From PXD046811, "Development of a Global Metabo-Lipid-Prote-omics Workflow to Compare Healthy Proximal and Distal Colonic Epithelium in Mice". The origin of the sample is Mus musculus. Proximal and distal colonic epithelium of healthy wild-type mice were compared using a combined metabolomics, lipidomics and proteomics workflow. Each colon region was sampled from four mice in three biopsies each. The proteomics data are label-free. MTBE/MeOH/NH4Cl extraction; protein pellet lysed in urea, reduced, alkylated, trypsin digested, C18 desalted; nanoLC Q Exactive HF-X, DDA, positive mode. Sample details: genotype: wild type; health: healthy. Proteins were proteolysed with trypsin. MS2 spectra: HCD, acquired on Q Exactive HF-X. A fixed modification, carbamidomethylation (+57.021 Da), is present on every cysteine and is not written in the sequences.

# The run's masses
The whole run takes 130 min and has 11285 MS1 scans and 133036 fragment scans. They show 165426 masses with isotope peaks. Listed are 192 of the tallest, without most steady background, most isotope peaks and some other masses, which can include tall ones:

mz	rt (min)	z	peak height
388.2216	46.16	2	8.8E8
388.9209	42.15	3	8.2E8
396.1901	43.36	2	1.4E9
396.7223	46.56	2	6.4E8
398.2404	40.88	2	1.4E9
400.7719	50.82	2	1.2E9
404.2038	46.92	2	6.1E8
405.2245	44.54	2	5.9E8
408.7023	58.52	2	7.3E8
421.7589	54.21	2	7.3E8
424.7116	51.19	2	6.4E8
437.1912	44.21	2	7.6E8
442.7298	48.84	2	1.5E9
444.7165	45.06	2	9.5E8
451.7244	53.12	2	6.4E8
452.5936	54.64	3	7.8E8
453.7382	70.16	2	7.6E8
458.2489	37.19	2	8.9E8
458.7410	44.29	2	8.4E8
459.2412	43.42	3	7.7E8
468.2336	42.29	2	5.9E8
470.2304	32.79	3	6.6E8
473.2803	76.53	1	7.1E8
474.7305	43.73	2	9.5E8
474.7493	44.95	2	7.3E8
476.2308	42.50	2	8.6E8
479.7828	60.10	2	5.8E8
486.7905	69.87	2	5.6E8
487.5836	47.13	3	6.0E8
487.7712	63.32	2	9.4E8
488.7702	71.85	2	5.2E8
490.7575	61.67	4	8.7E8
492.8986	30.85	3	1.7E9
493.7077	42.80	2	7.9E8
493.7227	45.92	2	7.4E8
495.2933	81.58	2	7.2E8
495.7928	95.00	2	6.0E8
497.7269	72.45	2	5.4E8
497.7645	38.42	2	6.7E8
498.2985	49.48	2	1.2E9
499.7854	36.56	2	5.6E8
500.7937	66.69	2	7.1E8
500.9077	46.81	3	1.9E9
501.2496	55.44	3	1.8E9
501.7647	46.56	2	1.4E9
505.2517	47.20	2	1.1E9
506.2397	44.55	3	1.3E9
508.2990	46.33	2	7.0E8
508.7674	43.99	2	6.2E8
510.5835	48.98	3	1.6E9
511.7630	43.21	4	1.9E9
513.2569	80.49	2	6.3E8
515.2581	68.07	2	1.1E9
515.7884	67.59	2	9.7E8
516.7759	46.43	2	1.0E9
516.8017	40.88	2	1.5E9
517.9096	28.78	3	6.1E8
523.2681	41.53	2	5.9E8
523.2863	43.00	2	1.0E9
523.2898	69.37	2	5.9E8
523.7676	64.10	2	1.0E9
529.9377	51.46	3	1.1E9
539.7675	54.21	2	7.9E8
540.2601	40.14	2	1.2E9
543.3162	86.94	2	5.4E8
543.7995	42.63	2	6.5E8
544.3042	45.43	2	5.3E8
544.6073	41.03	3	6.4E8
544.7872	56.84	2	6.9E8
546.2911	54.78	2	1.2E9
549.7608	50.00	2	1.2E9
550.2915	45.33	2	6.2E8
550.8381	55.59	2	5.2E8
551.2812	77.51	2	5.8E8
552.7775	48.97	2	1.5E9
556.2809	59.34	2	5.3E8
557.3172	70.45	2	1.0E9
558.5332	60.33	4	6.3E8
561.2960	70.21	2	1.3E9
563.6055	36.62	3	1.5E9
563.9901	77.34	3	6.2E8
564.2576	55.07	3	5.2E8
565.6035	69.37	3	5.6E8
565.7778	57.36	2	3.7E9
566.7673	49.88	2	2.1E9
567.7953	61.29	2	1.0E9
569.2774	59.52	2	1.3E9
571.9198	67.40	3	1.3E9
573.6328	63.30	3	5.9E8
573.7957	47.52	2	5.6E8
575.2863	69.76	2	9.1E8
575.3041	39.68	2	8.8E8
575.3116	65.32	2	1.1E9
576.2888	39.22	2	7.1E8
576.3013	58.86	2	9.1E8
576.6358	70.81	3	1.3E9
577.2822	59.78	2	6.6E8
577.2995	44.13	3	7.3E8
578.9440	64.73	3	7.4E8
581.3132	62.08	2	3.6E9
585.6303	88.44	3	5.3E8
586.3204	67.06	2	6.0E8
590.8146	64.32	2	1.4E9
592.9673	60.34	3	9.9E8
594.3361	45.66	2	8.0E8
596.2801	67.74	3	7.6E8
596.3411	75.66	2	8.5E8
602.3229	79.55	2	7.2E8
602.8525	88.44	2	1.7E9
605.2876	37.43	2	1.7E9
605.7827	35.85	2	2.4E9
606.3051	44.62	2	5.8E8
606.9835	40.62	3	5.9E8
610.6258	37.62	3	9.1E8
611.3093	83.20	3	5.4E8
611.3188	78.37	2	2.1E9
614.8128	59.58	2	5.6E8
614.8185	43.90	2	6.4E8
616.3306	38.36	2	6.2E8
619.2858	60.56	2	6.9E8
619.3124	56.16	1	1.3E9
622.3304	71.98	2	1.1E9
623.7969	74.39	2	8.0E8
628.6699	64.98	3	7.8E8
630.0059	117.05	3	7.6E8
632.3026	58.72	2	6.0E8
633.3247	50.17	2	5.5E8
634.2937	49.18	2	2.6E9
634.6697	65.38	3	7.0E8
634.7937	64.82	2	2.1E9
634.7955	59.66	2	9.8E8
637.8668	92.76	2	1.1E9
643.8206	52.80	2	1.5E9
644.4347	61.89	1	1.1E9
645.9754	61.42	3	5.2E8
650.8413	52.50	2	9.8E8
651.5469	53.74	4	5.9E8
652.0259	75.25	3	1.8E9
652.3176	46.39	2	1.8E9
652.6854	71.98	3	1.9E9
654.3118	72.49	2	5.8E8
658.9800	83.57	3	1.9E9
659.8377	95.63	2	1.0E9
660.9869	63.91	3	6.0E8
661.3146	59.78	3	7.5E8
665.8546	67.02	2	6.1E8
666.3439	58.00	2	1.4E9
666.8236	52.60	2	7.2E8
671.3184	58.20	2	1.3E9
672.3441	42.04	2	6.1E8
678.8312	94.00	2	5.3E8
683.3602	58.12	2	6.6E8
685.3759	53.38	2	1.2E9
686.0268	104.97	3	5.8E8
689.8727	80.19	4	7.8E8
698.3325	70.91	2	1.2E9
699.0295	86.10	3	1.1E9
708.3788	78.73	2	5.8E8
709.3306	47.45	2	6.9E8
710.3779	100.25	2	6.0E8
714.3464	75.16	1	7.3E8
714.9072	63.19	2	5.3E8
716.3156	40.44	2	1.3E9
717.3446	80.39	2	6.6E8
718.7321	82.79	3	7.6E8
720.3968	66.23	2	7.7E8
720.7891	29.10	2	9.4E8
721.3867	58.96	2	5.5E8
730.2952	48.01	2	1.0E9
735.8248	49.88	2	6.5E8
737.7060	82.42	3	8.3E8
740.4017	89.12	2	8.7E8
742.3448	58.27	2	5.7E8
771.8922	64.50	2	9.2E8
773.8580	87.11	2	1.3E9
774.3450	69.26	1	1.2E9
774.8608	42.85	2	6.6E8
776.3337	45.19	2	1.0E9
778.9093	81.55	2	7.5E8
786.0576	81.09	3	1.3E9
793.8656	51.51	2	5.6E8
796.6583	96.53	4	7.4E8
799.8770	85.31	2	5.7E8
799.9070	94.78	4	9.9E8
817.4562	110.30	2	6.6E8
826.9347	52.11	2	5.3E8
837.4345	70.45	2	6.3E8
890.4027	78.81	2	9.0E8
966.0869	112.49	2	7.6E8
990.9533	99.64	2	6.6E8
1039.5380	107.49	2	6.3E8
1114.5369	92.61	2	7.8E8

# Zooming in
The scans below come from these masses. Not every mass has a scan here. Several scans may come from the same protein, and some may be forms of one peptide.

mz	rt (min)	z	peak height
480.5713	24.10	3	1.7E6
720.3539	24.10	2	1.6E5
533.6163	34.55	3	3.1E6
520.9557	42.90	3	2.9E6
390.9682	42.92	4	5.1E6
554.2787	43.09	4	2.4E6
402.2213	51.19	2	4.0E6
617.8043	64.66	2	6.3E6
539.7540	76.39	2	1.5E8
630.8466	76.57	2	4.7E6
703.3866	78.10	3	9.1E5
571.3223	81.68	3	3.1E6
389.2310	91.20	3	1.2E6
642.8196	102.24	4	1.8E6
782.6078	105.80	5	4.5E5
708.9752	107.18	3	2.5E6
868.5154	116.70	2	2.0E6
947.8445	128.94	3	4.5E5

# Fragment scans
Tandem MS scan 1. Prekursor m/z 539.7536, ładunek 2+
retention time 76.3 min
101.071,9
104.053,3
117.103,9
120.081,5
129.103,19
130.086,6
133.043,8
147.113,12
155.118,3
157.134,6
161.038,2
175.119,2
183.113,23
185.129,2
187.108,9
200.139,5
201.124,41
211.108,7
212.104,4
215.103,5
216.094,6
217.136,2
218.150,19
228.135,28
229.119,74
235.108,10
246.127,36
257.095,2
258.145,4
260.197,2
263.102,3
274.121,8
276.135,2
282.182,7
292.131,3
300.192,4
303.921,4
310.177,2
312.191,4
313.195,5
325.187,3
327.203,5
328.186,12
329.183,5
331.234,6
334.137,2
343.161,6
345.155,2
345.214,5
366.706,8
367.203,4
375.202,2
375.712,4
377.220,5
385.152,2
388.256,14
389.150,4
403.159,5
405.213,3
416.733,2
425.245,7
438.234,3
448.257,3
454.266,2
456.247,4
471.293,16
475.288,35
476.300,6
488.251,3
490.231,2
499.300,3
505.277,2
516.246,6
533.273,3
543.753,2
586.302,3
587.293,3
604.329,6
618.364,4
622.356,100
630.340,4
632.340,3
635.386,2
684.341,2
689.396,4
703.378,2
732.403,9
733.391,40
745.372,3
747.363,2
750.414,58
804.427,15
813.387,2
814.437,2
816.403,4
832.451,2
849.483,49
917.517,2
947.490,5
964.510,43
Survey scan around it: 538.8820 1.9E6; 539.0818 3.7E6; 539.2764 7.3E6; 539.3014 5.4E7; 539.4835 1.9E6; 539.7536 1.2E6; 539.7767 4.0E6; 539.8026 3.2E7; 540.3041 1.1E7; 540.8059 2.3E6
Fragment matches: [(104.05, "imm. M"), (120.08, "imm. F"), (175.12, "y_1"), (235.11, "a_2"), (263.10, "b_2"), (334.14, "b_3"), (499.30, "y_4"), (630.34, "y_5"), (745.37, "y_6"), (816.40, "y_7")]
Likeliest peptide: DFADMPNLR
Chance of being right: 0.60
Source protein: Mimecan (Ogn, Q62000), if the peptide is right
Likely interfering peptide: LDVQFSGLAK, charge 2, m/z 539.30; its peaks: y_1 147.11, y_2 218.15, b_2 229.12, b_3 328.19, y_3 331.23, y_4 388.26, b_4 456.25, y_5 475.29, y_6 622.36, b_7 747.36, y_7 750.41, y_8 849.48, y_9 964.51

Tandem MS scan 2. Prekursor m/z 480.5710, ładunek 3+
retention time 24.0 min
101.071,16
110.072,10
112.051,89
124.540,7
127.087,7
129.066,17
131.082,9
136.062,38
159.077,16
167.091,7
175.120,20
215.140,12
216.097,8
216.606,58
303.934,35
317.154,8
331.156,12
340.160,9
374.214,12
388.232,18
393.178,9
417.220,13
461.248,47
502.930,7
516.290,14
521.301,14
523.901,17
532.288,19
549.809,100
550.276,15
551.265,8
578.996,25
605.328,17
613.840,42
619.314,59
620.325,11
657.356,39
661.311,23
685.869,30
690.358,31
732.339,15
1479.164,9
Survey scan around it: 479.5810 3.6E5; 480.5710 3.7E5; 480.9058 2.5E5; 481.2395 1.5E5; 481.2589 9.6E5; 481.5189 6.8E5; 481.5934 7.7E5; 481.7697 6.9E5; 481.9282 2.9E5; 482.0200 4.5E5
Fragment matches: [(101.07, "imm. Q"), (110.07, "imm. H"), (175.12, "y_1"), (215.14, "a_2"), (331.16, "b_6-H2O++"), (340.16, "b_6++"), (374.21, "y_3"), (461.25, "y_4"), (532.29, "y_5"), (551.27, "b_5"), (619.31, "y_6"), (661.31, "b_6-H2O"), (690.36, "y_7"), (732.34, "b_7-H2O")]
Likeliest peptide: ELGHNQAASASAQR
Chance of being right: 0.99
Source protein: Nuclear mitotic apparatus protein 1 (Numa1, E9Q7G0)

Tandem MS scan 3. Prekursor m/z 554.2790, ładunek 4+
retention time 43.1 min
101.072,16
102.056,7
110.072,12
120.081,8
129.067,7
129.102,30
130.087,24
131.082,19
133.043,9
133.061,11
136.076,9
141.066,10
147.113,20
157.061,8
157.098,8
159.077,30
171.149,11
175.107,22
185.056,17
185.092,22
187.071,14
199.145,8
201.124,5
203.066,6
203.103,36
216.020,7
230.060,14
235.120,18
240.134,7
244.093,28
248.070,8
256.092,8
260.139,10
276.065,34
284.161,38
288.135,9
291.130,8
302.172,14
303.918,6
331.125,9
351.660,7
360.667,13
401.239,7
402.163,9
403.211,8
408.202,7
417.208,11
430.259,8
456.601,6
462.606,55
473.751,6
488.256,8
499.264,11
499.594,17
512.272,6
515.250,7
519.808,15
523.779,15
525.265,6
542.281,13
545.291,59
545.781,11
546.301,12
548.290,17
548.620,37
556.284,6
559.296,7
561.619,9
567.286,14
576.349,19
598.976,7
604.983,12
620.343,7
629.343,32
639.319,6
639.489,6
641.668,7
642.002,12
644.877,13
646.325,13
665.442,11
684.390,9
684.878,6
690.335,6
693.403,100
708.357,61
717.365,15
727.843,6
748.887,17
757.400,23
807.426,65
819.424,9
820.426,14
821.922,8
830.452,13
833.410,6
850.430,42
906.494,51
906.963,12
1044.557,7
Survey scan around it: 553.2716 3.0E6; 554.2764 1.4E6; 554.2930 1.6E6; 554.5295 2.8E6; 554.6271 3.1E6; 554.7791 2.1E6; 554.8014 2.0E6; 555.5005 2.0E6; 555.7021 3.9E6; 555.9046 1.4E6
Fragment matches: [(101.07, "imm. Q"), (102.06, "imm. E"), (110.07, "imm. H"), (120.08, "imm. F"), (129.10, "y_1-H2O"), (130.09, "y_1-NH3"), (131.08, "a_2"), (141.07, "b_2-H2O"), (147.11, "y_1"), (159.08, "b_2"), (256.09, "b_3-H2O"), (331.13, "internal-SDQ"), (402.16, "b_4"), (515.25, "b_5"), (548.29, "y_15+++"), (567.29, "y_16+++"), (604.98, "y_17+++"), (620.34, "y_12-H2O++"), (629.34, "y_12++"), (748.89, "y_14-NH3++"), (757.40, "y_14++"), (821.92, "y_15++"), (850.43, "y_16++"), (906.96, "y_17++"), (1044.56, "y_10")]
Likeliest peptide: ASDQLGEQQGRPFSSTHAAVK
Chance of being right: 0.90
Source protein: Nuclear mitotic apparatus protein 1 (Numa1, E9Q7G0)
Likely interfering peptide: HALHCTILASAGQQR, charge 3, m/z 554.95; its peaks: y_4 488.26, y_5 559.30, y_6 646.33, y_7 717.37, y_8 830.45, b_7 833.41

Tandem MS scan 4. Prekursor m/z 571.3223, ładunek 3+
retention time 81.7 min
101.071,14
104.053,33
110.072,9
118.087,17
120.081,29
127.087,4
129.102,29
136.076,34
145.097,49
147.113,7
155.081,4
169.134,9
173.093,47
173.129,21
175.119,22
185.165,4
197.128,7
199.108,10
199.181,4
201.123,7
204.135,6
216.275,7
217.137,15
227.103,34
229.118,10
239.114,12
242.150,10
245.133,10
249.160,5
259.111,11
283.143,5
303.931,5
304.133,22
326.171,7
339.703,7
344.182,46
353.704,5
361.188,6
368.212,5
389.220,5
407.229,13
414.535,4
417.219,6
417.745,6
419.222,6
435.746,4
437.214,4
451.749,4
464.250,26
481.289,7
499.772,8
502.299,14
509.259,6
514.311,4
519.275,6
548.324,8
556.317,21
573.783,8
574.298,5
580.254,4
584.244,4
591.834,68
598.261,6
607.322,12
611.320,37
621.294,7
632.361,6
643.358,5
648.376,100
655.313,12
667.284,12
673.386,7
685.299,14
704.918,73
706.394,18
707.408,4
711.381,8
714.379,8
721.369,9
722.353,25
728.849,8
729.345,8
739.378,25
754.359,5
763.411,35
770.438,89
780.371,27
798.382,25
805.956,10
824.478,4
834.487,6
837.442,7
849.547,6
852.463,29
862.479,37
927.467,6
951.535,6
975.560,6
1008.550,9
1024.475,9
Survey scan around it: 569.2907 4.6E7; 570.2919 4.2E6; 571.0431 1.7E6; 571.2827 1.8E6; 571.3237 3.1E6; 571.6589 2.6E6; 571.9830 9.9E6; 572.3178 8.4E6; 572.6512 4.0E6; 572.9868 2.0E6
Fragment matches: [(101.07, "imm. Q"), (104.05, "imm. M"), (145.10, "a_2"), (155.08, "b_2-H2O"), (173.09, "b_2"), (175.12, "y_1"), (304.13, "b_3"), (389.22, "a_4"), (417.22, "b_4"), (435.75, "y_7++"), (499.77, "y_8++"), (502.30, "y_4"), (548.32, "b_10++"), (556.32, "y_9++"), (591.83, "y_10++"), (648.38, "y_11++"), (704.92, "y_12++"), (714.38, "y_6"), (770.44, "y_13++"), (805.96, "y_14++"), (824.48, "b_8-H2O"), (852.46, "y_7-H2O")]
Likeliest peptide: TAMLLALQRPDVVER
Chance of being right: 0.99
Source protein: sn-1-specific diacylglycerol lipase ABHD11 (Abhd11, Q8K4F5)
Likely interfering peptide: LLHDQVGVIQFGPYK, charge 3, m/z 571.98; its peaks: y_1 147.11, y_3 407.23, y_4 464.25, b_5 607.32, y_5 611.32, b_6 706.39, y_6 739.38, b_7 763.41, b_8 862.48, y_8 951.54, b_9 975.56, y_9 1008.55

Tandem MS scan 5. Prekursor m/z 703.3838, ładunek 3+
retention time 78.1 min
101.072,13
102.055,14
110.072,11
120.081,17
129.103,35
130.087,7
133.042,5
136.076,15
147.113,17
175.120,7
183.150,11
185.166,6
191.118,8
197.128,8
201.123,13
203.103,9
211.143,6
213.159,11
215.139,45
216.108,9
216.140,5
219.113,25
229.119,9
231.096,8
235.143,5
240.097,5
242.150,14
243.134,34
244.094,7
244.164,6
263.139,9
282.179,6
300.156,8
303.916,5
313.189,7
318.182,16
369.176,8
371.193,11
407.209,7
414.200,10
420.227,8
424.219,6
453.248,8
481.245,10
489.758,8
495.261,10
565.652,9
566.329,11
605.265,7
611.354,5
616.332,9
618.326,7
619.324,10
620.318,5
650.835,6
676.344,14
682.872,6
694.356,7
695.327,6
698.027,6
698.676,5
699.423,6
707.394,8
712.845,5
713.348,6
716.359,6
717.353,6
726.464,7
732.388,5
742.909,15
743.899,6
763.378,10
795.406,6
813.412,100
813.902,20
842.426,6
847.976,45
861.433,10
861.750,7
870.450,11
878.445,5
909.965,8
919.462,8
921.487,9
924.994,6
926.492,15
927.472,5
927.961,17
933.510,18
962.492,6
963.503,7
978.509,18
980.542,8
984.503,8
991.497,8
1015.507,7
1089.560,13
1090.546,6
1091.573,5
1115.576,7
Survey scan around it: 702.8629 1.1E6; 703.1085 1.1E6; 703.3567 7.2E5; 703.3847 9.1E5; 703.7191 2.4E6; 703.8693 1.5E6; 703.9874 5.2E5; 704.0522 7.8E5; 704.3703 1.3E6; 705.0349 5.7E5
Fragment matches: [(102.06, "imm. E"), (110.07, "imm. H"), (120.08, "imm. F"), (129.10, "y_1-H2O"), (130.09, "y_1-NH3"), (133.04, "imm. C(cam)"), (147.11, "y_1"), (215.14, "a_2"), (242.15, "internal-ALG"), (243.13, "b_2"), (300.16, "b_3"), (414.20, "b_4"), (420.23, "y_3"), (481.25, "y_8-NH3++"), (489.76, "y_8++"), (707.39, "y_12++"), (742.91, "y_13++"), (847.98, "y_15++"), (924.99, "y_17-NH3++"), (933.51, "y_17++"), (978.51, "y_8"), (1115.58, "y_9")]
Likeliest peptide: LEGNPIALGKHPNSFICLK
Chance of being right: 0.99
Source protein: Mimecan (Ogn, Q62000)

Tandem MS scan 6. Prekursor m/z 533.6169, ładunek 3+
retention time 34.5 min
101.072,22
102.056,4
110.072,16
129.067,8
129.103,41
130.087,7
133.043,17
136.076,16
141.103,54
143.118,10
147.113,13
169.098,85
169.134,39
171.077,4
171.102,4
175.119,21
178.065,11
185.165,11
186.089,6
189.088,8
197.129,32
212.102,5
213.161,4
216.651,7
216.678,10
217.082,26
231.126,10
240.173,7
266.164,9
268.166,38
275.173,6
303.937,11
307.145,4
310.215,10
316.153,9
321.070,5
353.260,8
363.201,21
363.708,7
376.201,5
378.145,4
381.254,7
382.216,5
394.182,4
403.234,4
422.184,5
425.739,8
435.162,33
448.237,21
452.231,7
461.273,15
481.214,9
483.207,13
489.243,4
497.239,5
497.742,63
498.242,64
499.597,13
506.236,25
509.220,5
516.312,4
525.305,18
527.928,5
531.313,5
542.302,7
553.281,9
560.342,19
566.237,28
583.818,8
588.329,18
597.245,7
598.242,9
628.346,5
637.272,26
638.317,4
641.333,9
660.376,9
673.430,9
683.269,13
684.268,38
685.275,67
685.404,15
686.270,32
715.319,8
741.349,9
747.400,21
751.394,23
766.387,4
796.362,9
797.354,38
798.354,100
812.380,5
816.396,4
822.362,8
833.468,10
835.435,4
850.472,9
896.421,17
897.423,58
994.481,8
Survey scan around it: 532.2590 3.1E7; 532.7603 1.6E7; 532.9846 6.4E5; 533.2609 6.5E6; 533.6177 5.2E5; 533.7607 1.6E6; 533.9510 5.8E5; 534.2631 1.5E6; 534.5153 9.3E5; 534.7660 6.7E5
Fragment matches: [(101.07, "imm. Q"), (110.07, "imm. H"), (129.10, "y_1-H2O"), (130.09, "y_1-NH3"), (133.04, "imm. C(cam)"), (147.11, "y_1"), (266.16, "b_2"), (275.17, "y_2"), (461.27, "y_4"), (560.34, "y_5"), (638.32, "b_6"), (673.43, "y_6"), (766.39, "b_7"), (833.47, "y_7")]
Likeliest peptide: KHPSSTQCLVSVQK
Chance of being right: 0.90
Source protein: Nuclear mitotic apparatus protein 1 (Numa1, E9Q7G0)

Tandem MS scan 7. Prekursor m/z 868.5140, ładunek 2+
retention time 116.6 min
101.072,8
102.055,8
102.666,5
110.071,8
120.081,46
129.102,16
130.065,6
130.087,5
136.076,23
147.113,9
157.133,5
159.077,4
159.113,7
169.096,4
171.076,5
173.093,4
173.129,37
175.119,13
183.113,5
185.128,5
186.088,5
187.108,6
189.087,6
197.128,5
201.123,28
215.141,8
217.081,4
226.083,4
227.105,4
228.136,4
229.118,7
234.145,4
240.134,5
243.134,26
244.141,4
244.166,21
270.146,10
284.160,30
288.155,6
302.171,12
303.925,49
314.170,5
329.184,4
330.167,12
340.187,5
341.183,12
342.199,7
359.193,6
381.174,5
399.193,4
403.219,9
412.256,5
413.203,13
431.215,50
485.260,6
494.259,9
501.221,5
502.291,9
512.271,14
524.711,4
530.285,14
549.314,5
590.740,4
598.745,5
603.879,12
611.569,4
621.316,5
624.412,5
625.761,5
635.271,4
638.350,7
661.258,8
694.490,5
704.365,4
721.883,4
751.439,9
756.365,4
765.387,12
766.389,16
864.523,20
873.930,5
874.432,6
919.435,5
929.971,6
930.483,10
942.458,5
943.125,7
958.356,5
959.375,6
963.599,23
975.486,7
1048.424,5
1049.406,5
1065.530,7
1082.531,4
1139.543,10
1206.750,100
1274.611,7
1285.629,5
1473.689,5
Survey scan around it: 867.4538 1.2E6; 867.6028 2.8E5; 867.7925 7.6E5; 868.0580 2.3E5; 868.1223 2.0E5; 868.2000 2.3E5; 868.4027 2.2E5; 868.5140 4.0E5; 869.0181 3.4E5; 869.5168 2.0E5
Fragment matches: [(102.06, "imm. E"), (129.10, "y_1-H2O"), (130.09, "y_1-NH3"), (147.11, "y_1"), (171.08, "b_2-H2O"), (189.09, "b_2"), (244.17, "y_2"), (284.16, "b_3-H2O"), (302.17, "b_3"), (330.17, "internal-SLE"), (340.19, "internal-PEI"), (403.22, "a_4"), (412.26, "internal-INAL"), (413.20, "b_4-H2O"), (431.22, "b_4"), (502.29, "a_5"), (512.27, "b_5-H2O"), (530.29, "b_5"), (603.88, "y_11++"), (638.35, "internal-PEINAL"), (1206.75, "y_11")]
Likeliest peptide: TSLEVPEINALLLVPK
Chance of being right: 0.90
Source protein: THO complex subunit 6 homolog (Thoc6, Q5U4D9)

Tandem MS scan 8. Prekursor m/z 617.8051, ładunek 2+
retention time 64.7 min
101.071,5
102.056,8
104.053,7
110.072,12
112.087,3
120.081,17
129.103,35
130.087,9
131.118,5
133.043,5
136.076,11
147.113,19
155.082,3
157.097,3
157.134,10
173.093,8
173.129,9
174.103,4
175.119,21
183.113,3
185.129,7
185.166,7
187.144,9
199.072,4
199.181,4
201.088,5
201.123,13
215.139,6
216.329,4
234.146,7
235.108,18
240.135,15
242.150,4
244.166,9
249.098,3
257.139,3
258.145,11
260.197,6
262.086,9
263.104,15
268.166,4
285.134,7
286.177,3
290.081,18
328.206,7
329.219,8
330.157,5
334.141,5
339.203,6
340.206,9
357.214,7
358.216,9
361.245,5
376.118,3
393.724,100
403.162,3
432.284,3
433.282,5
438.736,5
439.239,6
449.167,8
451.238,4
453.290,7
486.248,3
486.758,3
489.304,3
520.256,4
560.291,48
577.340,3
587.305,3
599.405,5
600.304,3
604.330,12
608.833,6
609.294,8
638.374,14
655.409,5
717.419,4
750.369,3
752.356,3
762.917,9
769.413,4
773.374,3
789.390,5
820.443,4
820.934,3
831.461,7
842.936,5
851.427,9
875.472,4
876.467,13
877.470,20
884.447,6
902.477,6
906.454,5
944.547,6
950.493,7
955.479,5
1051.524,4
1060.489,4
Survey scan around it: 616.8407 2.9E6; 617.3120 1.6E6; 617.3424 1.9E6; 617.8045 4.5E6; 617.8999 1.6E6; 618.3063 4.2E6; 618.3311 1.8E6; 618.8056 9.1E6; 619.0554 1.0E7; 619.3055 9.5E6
Fragment matches: [(104.05, "imm. M"), (112.09, "imm. R-NH3"), (120.08, "imm. F"), (175.12, "y_1"), (235.11, "a_2"), (263.10, "b_2"), (328.21, "y_5++"), (334.14, "b_3"), (393.72, "y_6++"), (449.17, "b_4"), (451.24, "y_7++"), (486.76, "y_8++"), (560.29, "y_9++"), (609.29, "p-NH3++"), (638.37, "y_5-NH3"), (655.41, "y_5"), (769.41, "y_6-NH3"), (884.45, "y_7-NH3"), (955.48, "y_8-NH3"), (1060.49, "b_9")]
Likeliest peptide: DFADMPNLRR
Chance of being right: 0.99
Source protein: Mimecan (Ogn, Q62000)

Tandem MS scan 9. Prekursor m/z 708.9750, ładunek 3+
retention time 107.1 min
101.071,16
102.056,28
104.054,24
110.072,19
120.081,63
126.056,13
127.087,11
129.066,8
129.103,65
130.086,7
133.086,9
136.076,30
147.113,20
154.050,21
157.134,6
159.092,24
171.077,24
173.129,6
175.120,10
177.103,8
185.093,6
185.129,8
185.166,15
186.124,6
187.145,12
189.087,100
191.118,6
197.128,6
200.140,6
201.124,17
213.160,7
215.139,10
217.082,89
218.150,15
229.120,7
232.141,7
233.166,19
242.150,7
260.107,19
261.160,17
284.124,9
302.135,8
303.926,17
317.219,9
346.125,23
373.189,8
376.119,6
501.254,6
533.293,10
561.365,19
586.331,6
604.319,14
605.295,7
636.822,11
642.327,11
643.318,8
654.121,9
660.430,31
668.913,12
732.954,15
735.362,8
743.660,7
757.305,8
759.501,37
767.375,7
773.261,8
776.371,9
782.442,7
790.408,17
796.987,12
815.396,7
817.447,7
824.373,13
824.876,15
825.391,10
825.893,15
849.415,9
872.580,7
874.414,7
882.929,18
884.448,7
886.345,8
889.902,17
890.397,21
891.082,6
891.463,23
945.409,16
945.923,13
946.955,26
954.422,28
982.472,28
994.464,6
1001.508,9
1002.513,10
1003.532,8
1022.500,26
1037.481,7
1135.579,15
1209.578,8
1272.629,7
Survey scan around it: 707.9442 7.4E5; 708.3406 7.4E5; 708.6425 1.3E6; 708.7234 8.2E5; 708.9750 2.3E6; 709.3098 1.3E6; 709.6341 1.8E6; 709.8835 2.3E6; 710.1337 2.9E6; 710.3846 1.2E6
Fragment matches: nothing assigned
Likeliest peptide: not identified

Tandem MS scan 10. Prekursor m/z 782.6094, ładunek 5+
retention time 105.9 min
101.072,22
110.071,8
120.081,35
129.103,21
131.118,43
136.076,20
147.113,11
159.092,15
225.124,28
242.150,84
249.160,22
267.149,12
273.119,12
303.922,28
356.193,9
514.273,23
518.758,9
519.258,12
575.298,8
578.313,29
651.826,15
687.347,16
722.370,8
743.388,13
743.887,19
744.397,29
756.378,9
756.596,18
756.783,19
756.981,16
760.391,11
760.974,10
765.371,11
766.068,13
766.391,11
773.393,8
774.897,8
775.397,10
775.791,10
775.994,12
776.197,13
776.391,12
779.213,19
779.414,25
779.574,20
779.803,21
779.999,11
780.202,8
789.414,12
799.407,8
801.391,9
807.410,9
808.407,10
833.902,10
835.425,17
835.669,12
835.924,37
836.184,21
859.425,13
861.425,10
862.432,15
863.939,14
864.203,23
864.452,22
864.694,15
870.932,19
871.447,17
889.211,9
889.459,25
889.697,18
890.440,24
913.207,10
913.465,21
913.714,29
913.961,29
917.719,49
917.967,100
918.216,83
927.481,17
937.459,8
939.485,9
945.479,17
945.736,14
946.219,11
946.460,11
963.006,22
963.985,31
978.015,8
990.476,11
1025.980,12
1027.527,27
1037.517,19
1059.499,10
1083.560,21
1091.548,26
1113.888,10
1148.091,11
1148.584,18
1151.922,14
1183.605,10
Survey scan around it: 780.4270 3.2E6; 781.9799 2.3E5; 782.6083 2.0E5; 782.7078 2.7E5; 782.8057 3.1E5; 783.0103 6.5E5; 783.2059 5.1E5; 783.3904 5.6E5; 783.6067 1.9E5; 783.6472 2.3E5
Fragment matches: [(101.07, "imm. Q"), (110.07, "imm. H"), (120.08, "imm. F"), (129.10, "y_1-H2O"), (147.11, "y_1"), (225.12, "b_2-NH3"), (242.15, "b_2"), (356.19, "b_3"), (722.37, "y_13-H2O++"), (779.21, "p-NH3^5"), (779.41, "p-NH3^5 iso1"), (789.41, "y_22+++"), (799.41, "b_14-NH3++"), (835.43, "y_15++"), (861.43, "y_8"), (862.43, "y_16-NH3++"), (864.45, "b_15++"), (870.93, "y_16++"), (927.48, "y_17++"), (963.01, "y_18++"), (990.48, "y_9"), (1027.53, "y_19++"), (1091.55, "y_20++"), (1113.89, "y_30+++"), (1148.09, "y_21++"), (1148.58, "y_21++ iso1"), (1183.61, "y_22++")]
Likeliest peptide: LQNTLNEQRVEFAALQEALAHALTEKEGTDQELAK
Chance of being right: 0.90
Source protein: Nuclear mitotic apparatus protein 1 (Numa1, E9Q7G0)

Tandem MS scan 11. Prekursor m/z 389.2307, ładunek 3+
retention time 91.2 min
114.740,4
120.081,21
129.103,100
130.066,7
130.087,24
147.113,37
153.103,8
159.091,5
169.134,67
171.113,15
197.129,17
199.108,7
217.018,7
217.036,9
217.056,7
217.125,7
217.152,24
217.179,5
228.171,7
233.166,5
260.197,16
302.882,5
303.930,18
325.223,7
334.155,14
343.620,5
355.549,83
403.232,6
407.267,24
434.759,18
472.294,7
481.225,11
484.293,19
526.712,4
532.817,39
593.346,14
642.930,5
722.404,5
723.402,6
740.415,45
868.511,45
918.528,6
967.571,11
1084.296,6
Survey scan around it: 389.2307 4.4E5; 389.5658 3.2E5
Fragment matches: [(120.08, "imm. F"), (129.10, "y_1-H2O"), (130.09, "y_1-NH3"), (147.11, "y_1"), (159.09, "imm. W"), (169.13, "internal-PV-CO"), (171.11, "a_2"), (197.13, "internal-PV"), (199.11, "b_2"), (228.17, "internal-VK"), (260.20, "y_2"), (325.22, "internal-PVK"), (334.16, "internal-FW"), (355.55, "y_8+++"), (407.27, "y_3"), (434.76, "y_6++"), (472.29, "internal-PVKF"), (481.23, "internal-FWF"), (484.29, "y_7++"), (532.82, "y_8++"), (593.35, "y_4"), (740.42, "y_5"), (868.51, "y_6"), (967.57, "y_7")]
Likeliest peptide: TPVKFWFLK
Chance of being right: 0.99
Source protein: UDP-glucose:glycoprotein glucosyltransferase 1 (Uggt1, Q6P5E4)

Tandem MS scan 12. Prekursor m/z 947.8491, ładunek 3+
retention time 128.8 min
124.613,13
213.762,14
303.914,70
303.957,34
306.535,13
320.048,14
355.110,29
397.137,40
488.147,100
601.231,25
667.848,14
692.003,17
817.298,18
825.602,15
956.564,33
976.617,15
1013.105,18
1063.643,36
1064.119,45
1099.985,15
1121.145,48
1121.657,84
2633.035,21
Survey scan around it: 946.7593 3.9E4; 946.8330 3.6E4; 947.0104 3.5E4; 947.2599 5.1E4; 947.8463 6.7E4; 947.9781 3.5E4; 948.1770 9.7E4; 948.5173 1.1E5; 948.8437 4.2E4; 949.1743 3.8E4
Fragment matches: [(355.11, "b_3-H2O"), (488.15, "b_4"), (601.23, "b_5"), (817.30, "b_7"), (956.56, "y_17++"), (1013.11, "y_18++"), (1063.64, "y_19++"), (1121.15, "y_20++")]
Likeliest peptide: Q[Ammonia-loss]TCDLDTLESLLLTAADRPKPLLFK
Chance of being right: 0.40
Source protein: UDP-glucose:glycoprotein glucosyltransferase 1 (Uggt1, Q6P5E4), if the peptide is right

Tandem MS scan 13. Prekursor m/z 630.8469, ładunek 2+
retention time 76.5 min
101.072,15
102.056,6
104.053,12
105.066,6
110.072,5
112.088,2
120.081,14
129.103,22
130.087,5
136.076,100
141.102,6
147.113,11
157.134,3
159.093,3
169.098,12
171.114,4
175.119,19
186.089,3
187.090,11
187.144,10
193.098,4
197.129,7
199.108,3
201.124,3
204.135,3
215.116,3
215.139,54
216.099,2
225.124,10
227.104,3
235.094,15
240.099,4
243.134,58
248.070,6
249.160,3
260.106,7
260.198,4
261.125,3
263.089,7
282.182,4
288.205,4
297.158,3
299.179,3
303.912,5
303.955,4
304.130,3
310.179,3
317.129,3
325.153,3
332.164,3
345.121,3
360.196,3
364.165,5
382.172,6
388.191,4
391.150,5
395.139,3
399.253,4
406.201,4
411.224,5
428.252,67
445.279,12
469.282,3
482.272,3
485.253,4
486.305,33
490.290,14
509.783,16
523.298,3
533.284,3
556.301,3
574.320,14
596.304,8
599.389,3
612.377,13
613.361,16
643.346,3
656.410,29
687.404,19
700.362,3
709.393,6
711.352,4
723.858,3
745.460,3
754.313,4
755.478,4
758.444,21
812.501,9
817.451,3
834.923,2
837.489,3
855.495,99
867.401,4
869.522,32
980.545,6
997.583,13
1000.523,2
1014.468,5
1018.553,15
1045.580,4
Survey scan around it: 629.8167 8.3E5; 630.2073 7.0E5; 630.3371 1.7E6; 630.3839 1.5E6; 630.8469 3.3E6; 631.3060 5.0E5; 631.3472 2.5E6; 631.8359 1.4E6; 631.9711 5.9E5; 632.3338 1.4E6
Fragment matches: [(101.07, "imm. Q"), (102.06, "a_1"), (129.10, "y_1-H2O"), (130.09, "y_1-NH3"), (136.08, "imm. Y"), (141.10, "internal-PA-CO"), (147.11, "y_1"), (169.10, "internal-PA"), (186.09, "internal-GQ"), (215.14, "a_2"), (225.12, "b_2-H2O"), (243.13, "b_2"), (260.20, "y_2"), (261.13, "internal-YP"), (282.18, "internal-PAL"), (332.16, "internal-YPA"), (388.19, "b_3-H2O"), (406.20, "b_3"), (411.22, "internal-PALE"), (428.25, "y_8++"), (445.28, "y_4"), (509.78, "y_9++"), (574.32, "y_5"), (596.30, "internal-PALEGQ"), (687.40, "y_6"), (758.44, "y_7"), (837.49, "y_8-H2O"), (855.50, "y_8"), (1018.55, "y_9")]
Likeliest peptide: ELYPALEGQLK
Chance of being right: 0.99
Source protein: UDP-glucose:glycoprotein glucosyltransferase 1 (Uggt1, Q6P5E4)

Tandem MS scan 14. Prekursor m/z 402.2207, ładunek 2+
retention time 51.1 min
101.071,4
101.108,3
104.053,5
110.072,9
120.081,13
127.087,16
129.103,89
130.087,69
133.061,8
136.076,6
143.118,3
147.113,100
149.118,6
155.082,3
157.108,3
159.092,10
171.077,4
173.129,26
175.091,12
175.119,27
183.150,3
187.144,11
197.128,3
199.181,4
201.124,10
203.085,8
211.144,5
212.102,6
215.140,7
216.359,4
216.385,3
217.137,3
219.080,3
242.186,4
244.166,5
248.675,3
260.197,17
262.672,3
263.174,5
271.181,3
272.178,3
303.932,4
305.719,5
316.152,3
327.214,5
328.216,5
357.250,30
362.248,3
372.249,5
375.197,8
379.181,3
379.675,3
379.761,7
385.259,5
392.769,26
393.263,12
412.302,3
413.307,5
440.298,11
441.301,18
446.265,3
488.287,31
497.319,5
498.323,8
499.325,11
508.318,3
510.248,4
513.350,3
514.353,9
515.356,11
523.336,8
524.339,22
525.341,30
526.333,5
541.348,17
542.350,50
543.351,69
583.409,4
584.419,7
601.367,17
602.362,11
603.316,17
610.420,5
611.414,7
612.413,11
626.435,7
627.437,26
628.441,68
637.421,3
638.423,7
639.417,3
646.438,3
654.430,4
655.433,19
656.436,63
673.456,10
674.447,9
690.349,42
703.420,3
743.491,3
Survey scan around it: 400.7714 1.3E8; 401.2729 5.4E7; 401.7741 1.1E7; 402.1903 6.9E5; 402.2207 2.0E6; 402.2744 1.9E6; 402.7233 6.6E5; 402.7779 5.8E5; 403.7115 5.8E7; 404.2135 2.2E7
Fragment matches: [(101.11, "imm. K"), (104.05, "imm. M"), (129.10, "y_1-H2O"), (130.09, "y_1-NH3"), (147.11, "y_1"), (173.13, "a_2"), (201.12, "b_2"), (242.19, "y_2-H2O"), (260.20, "y_2"), (316.15, "b_3"), (357.25, "y_3"), (488.29, "y_4"), (603.32, "y_5"), (690.35, "y_6")]
Likeliest peptide: LSDMPLK
Chance of being right: 0.99
Source protein: UDP-glucose:glycoprotein glucosyltransferase 1 (Uggt1, Q6P5E4)
Likely interfering peptide: RGILTLK, charge 2, m/z 400.77; its peaks: b_3 327.21, b_4 440.30, b_5 541.35, b_6 654.43

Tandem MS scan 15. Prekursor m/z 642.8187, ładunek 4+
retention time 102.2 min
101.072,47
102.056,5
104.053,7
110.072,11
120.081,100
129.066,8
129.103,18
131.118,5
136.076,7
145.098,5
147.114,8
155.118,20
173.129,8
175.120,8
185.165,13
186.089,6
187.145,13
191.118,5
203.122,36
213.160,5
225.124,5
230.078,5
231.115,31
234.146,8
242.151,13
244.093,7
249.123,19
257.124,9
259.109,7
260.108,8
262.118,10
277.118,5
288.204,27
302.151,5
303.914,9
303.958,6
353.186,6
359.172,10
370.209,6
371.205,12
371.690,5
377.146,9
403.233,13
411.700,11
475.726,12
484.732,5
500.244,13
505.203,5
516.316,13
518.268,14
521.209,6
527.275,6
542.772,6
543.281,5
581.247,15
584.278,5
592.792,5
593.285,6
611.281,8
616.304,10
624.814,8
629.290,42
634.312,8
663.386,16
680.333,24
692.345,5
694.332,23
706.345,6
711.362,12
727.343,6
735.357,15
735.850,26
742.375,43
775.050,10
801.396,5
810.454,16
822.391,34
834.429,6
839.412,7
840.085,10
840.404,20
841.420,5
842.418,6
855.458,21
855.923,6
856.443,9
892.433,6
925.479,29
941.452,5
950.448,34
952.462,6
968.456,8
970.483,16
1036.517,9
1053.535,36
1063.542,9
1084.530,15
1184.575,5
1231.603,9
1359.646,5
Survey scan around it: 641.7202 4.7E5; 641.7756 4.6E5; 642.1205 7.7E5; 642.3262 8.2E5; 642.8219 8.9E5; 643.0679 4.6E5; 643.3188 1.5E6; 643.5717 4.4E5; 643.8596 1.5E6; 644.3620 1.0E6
Fragment matches: [(101.07, "imm. Q"), (102.06, "a_1"), (110.07, "imm. H"), (120.08, "imm. F"), (129.07, "internal-GA"), (129.10, "y_1-H2O"), (147.11, "y_1"), (186.09, "internal-AN"), (230.08, "internal-ND"), (234.15, "y_2"), (242.15, "internal-LQ"), (249.12, "a_2"), (257.12, "internal-QQ"), (259.11, "b_2-H2O"), (262.12, "internal-FN"), (277.12, "b_2"), (370.21, "internal-LQQ"), (371.21, "y_3"), (371.69, "y_6++"), (377.15, "internal-FND"), (411.70, "b_7-H2O++"), (475.73, "b_8-H2O++"), (484.73, "b_8++"), (500.24, "y_4"), (542.77, "y_9++"), (581.25, "b_5-H2O"), (611.28, "y_5-H2O"), (616.30, "y_10++"), (624.81, "b_11-H2O++"), (629.29, "y_5"), (680.33, "y_12++"), (694.33, "b_6-H2O"), (735.36, "y_13-H2O++"), (735.85, "y_13-NH3++"), (742.38, "y_6"), (822.39, "b_7-H2O"), (840.40, "b_7"), (855.46, "y_7"), (855.92, "y_15-H2O++"), (950.45, "b_8-H2O"), (952.46, "y_8-H2O"), (968.46, "b_8"), (970.48, "y_8"), (1063.54, "b_9-H2O"), (1084.53, "y_9"), (1231.60, "y_10"), (1359.65, "y_12")]
Likeliest peptide: EFANHLQQLQGAFNDLIEEHSK
Chance of being right: 0.99
Source protein: Nuclear mitotic apparatus protein 1 (Numa1, E9Q7G0)
Likely interfering peptide: VMQDFFIDLR, charge 2, m/z 642.33; its peaks: y_1 175.12, b_2 231.12, y_2 288.20, y_3 403.23, y_4 516.32, y_5 663.39, y_6 810.45, y_7 925.48, y_8 1053.54, y_9 1184.58

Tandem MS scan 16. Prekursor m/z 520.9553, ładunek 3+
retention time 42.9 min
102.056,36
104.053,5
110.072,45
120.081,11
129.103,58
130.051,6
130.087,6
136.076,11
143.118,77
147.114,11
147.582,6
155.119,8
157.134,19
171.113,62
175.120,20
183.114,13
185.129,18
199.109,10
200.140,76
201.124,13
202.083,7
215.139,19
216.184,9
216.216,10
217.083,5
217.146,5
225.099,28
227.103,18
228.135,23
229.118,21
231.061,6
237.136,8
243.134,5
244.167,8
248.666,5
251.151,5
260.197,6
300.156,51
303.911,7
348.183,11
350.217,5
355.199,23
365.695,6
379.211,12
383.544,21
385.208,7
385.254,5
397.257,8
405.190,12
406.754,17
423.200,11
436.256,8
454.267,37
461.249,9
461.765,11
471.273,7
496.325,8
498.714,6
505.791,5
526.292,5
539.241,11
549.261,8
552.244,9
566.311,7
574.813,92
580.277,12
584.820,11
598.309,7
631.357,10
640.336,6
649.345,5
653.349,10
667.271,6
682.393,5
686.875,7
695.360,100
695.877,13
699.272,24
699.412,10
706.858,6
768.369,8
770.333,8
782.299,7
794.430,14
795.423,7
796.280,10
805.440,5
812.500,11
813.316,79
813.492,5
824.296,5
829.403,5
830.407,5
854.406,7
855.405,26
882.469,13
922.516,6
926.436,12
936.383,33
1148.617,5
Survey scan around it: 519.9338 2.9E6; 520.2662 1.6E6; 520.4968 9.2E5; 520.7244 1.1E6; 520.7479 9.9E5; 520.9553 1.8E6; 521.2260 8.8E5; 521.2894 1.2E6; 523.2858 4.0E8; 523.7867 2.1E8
Fragment matches: [(102.06, "imm. E"), (110.07, "imm. H"), (143.12, "a_2"), (171.11, "b_2"), (175.12, "y_1"), (300.16, "b_3"), (348.18, "y_6++"), (355.20, "internal-PEK"), (454.27, "internal-PEKV"), (461.25, "y_4"), (461.77, "y_8++"), (526.29, "y_9++"), (574.81, "y_10++"), (598.31, "y_5"), (631.36, "y_11++"), (649.35, "b_12-H2O++"), (686.88, "y_12-H2O++"), (695.36, "y_6"), (695.88, "y_12++"), (794.43, "y_7"), (922.52, "y_8"), (1148.62, "y_10")]
Likeliest peptide: AVEIPEKVPHSQAR
Chance of being right: 0.99
Source protein: sn-1-specific diacylglycerol lipase ABHD11 (Abhd11, Q8K4F5)
Likely interfering peptide: NLNCCGFR, charge 2, m/z 520.73; its peaks: b_2 228.14, y_3 379.21, y_4 539.24, y_5 699.27, y_6 813.32

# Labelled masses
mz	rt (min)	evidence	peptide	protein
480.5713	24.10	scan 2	ELGHNQAASASAQR	Numa1
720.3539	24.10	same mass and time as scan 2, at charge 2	ELGHNQAASASAQR	Numa1
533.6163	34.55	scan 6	KHPSSTQCLVSVQK	Numa1
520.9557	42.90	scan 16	AVEIPEKVPHSQAR	Abhd11
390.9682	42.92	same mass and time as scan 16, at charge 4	AVEIPEKVPHSQAR	Abhd11
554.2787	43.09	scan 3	ASDQLGEQQGRPFSSTHAAVK	Numa1
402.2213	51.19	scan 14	LSDMPLK	Uggt1
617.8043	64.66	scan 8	DFADMPNLRR	Ogn
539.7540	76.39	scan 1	DFADMPNLR (uncertain)	Ogn, if the peptide is right
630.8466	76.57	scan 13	ELYPALEGQLK	Uggt1
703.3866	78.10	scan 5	LEGNPIALGKHPNSFICLK	Ogn
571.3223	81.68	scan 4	TAMLLALQRPDVVER	Abhd11
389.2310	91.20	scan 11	TPVKFWFLK	Uggt1
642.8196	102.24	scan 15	EFANHLQQLQGAFNDLIEEHSK	Numa1
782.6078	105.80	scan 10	LQNTLNEQRVEFAALQEALAHALTEKEGTDQELAK	Numa1
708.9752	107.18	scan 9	not assigned	-
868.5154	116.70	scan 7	TSLEVPEINALLLVPK	Thoc6
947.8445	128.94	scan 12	Q[Ammonia-loss]TCDLDTLESLLLTAADRPKPLLFK (only a guess)	Uggt1, if the peptide is right

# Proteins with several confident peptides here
- Scans 2, 3, 6, 10 and 15: 5 peptides of Nuclear mitotic apparatus protein 1 (Numa1, E9Q7G0). These scans cover residues 73-86, 327-348, 935-955, 1021-1055 and 1173-1186 of its 2094 residues.
- Scans 4 and 16: 2 peptides of sn-1-specific diacylglycerol lipase ABHD11 (Abhd11, Q8K4F5). These scans cover residues 138-152 and 178-191 of its 307 residues.
- Scans 5 and 8: 2 peptides of Mimecan (Ogn, Q62000). These scans cover residues 138-147 and 272-290 of its 298 residues. Scan 1 may belong here too.
- Scans 11, 13 and 14: 3 peptides of UDP-glucose:glycoprotein glucosyltransferase 1 (Uggt1, Q6P5E4). These scans cover residues 292-302, 1028-1034 and 1284-1292 of its 1551 residues. Scan 12 may belong here too.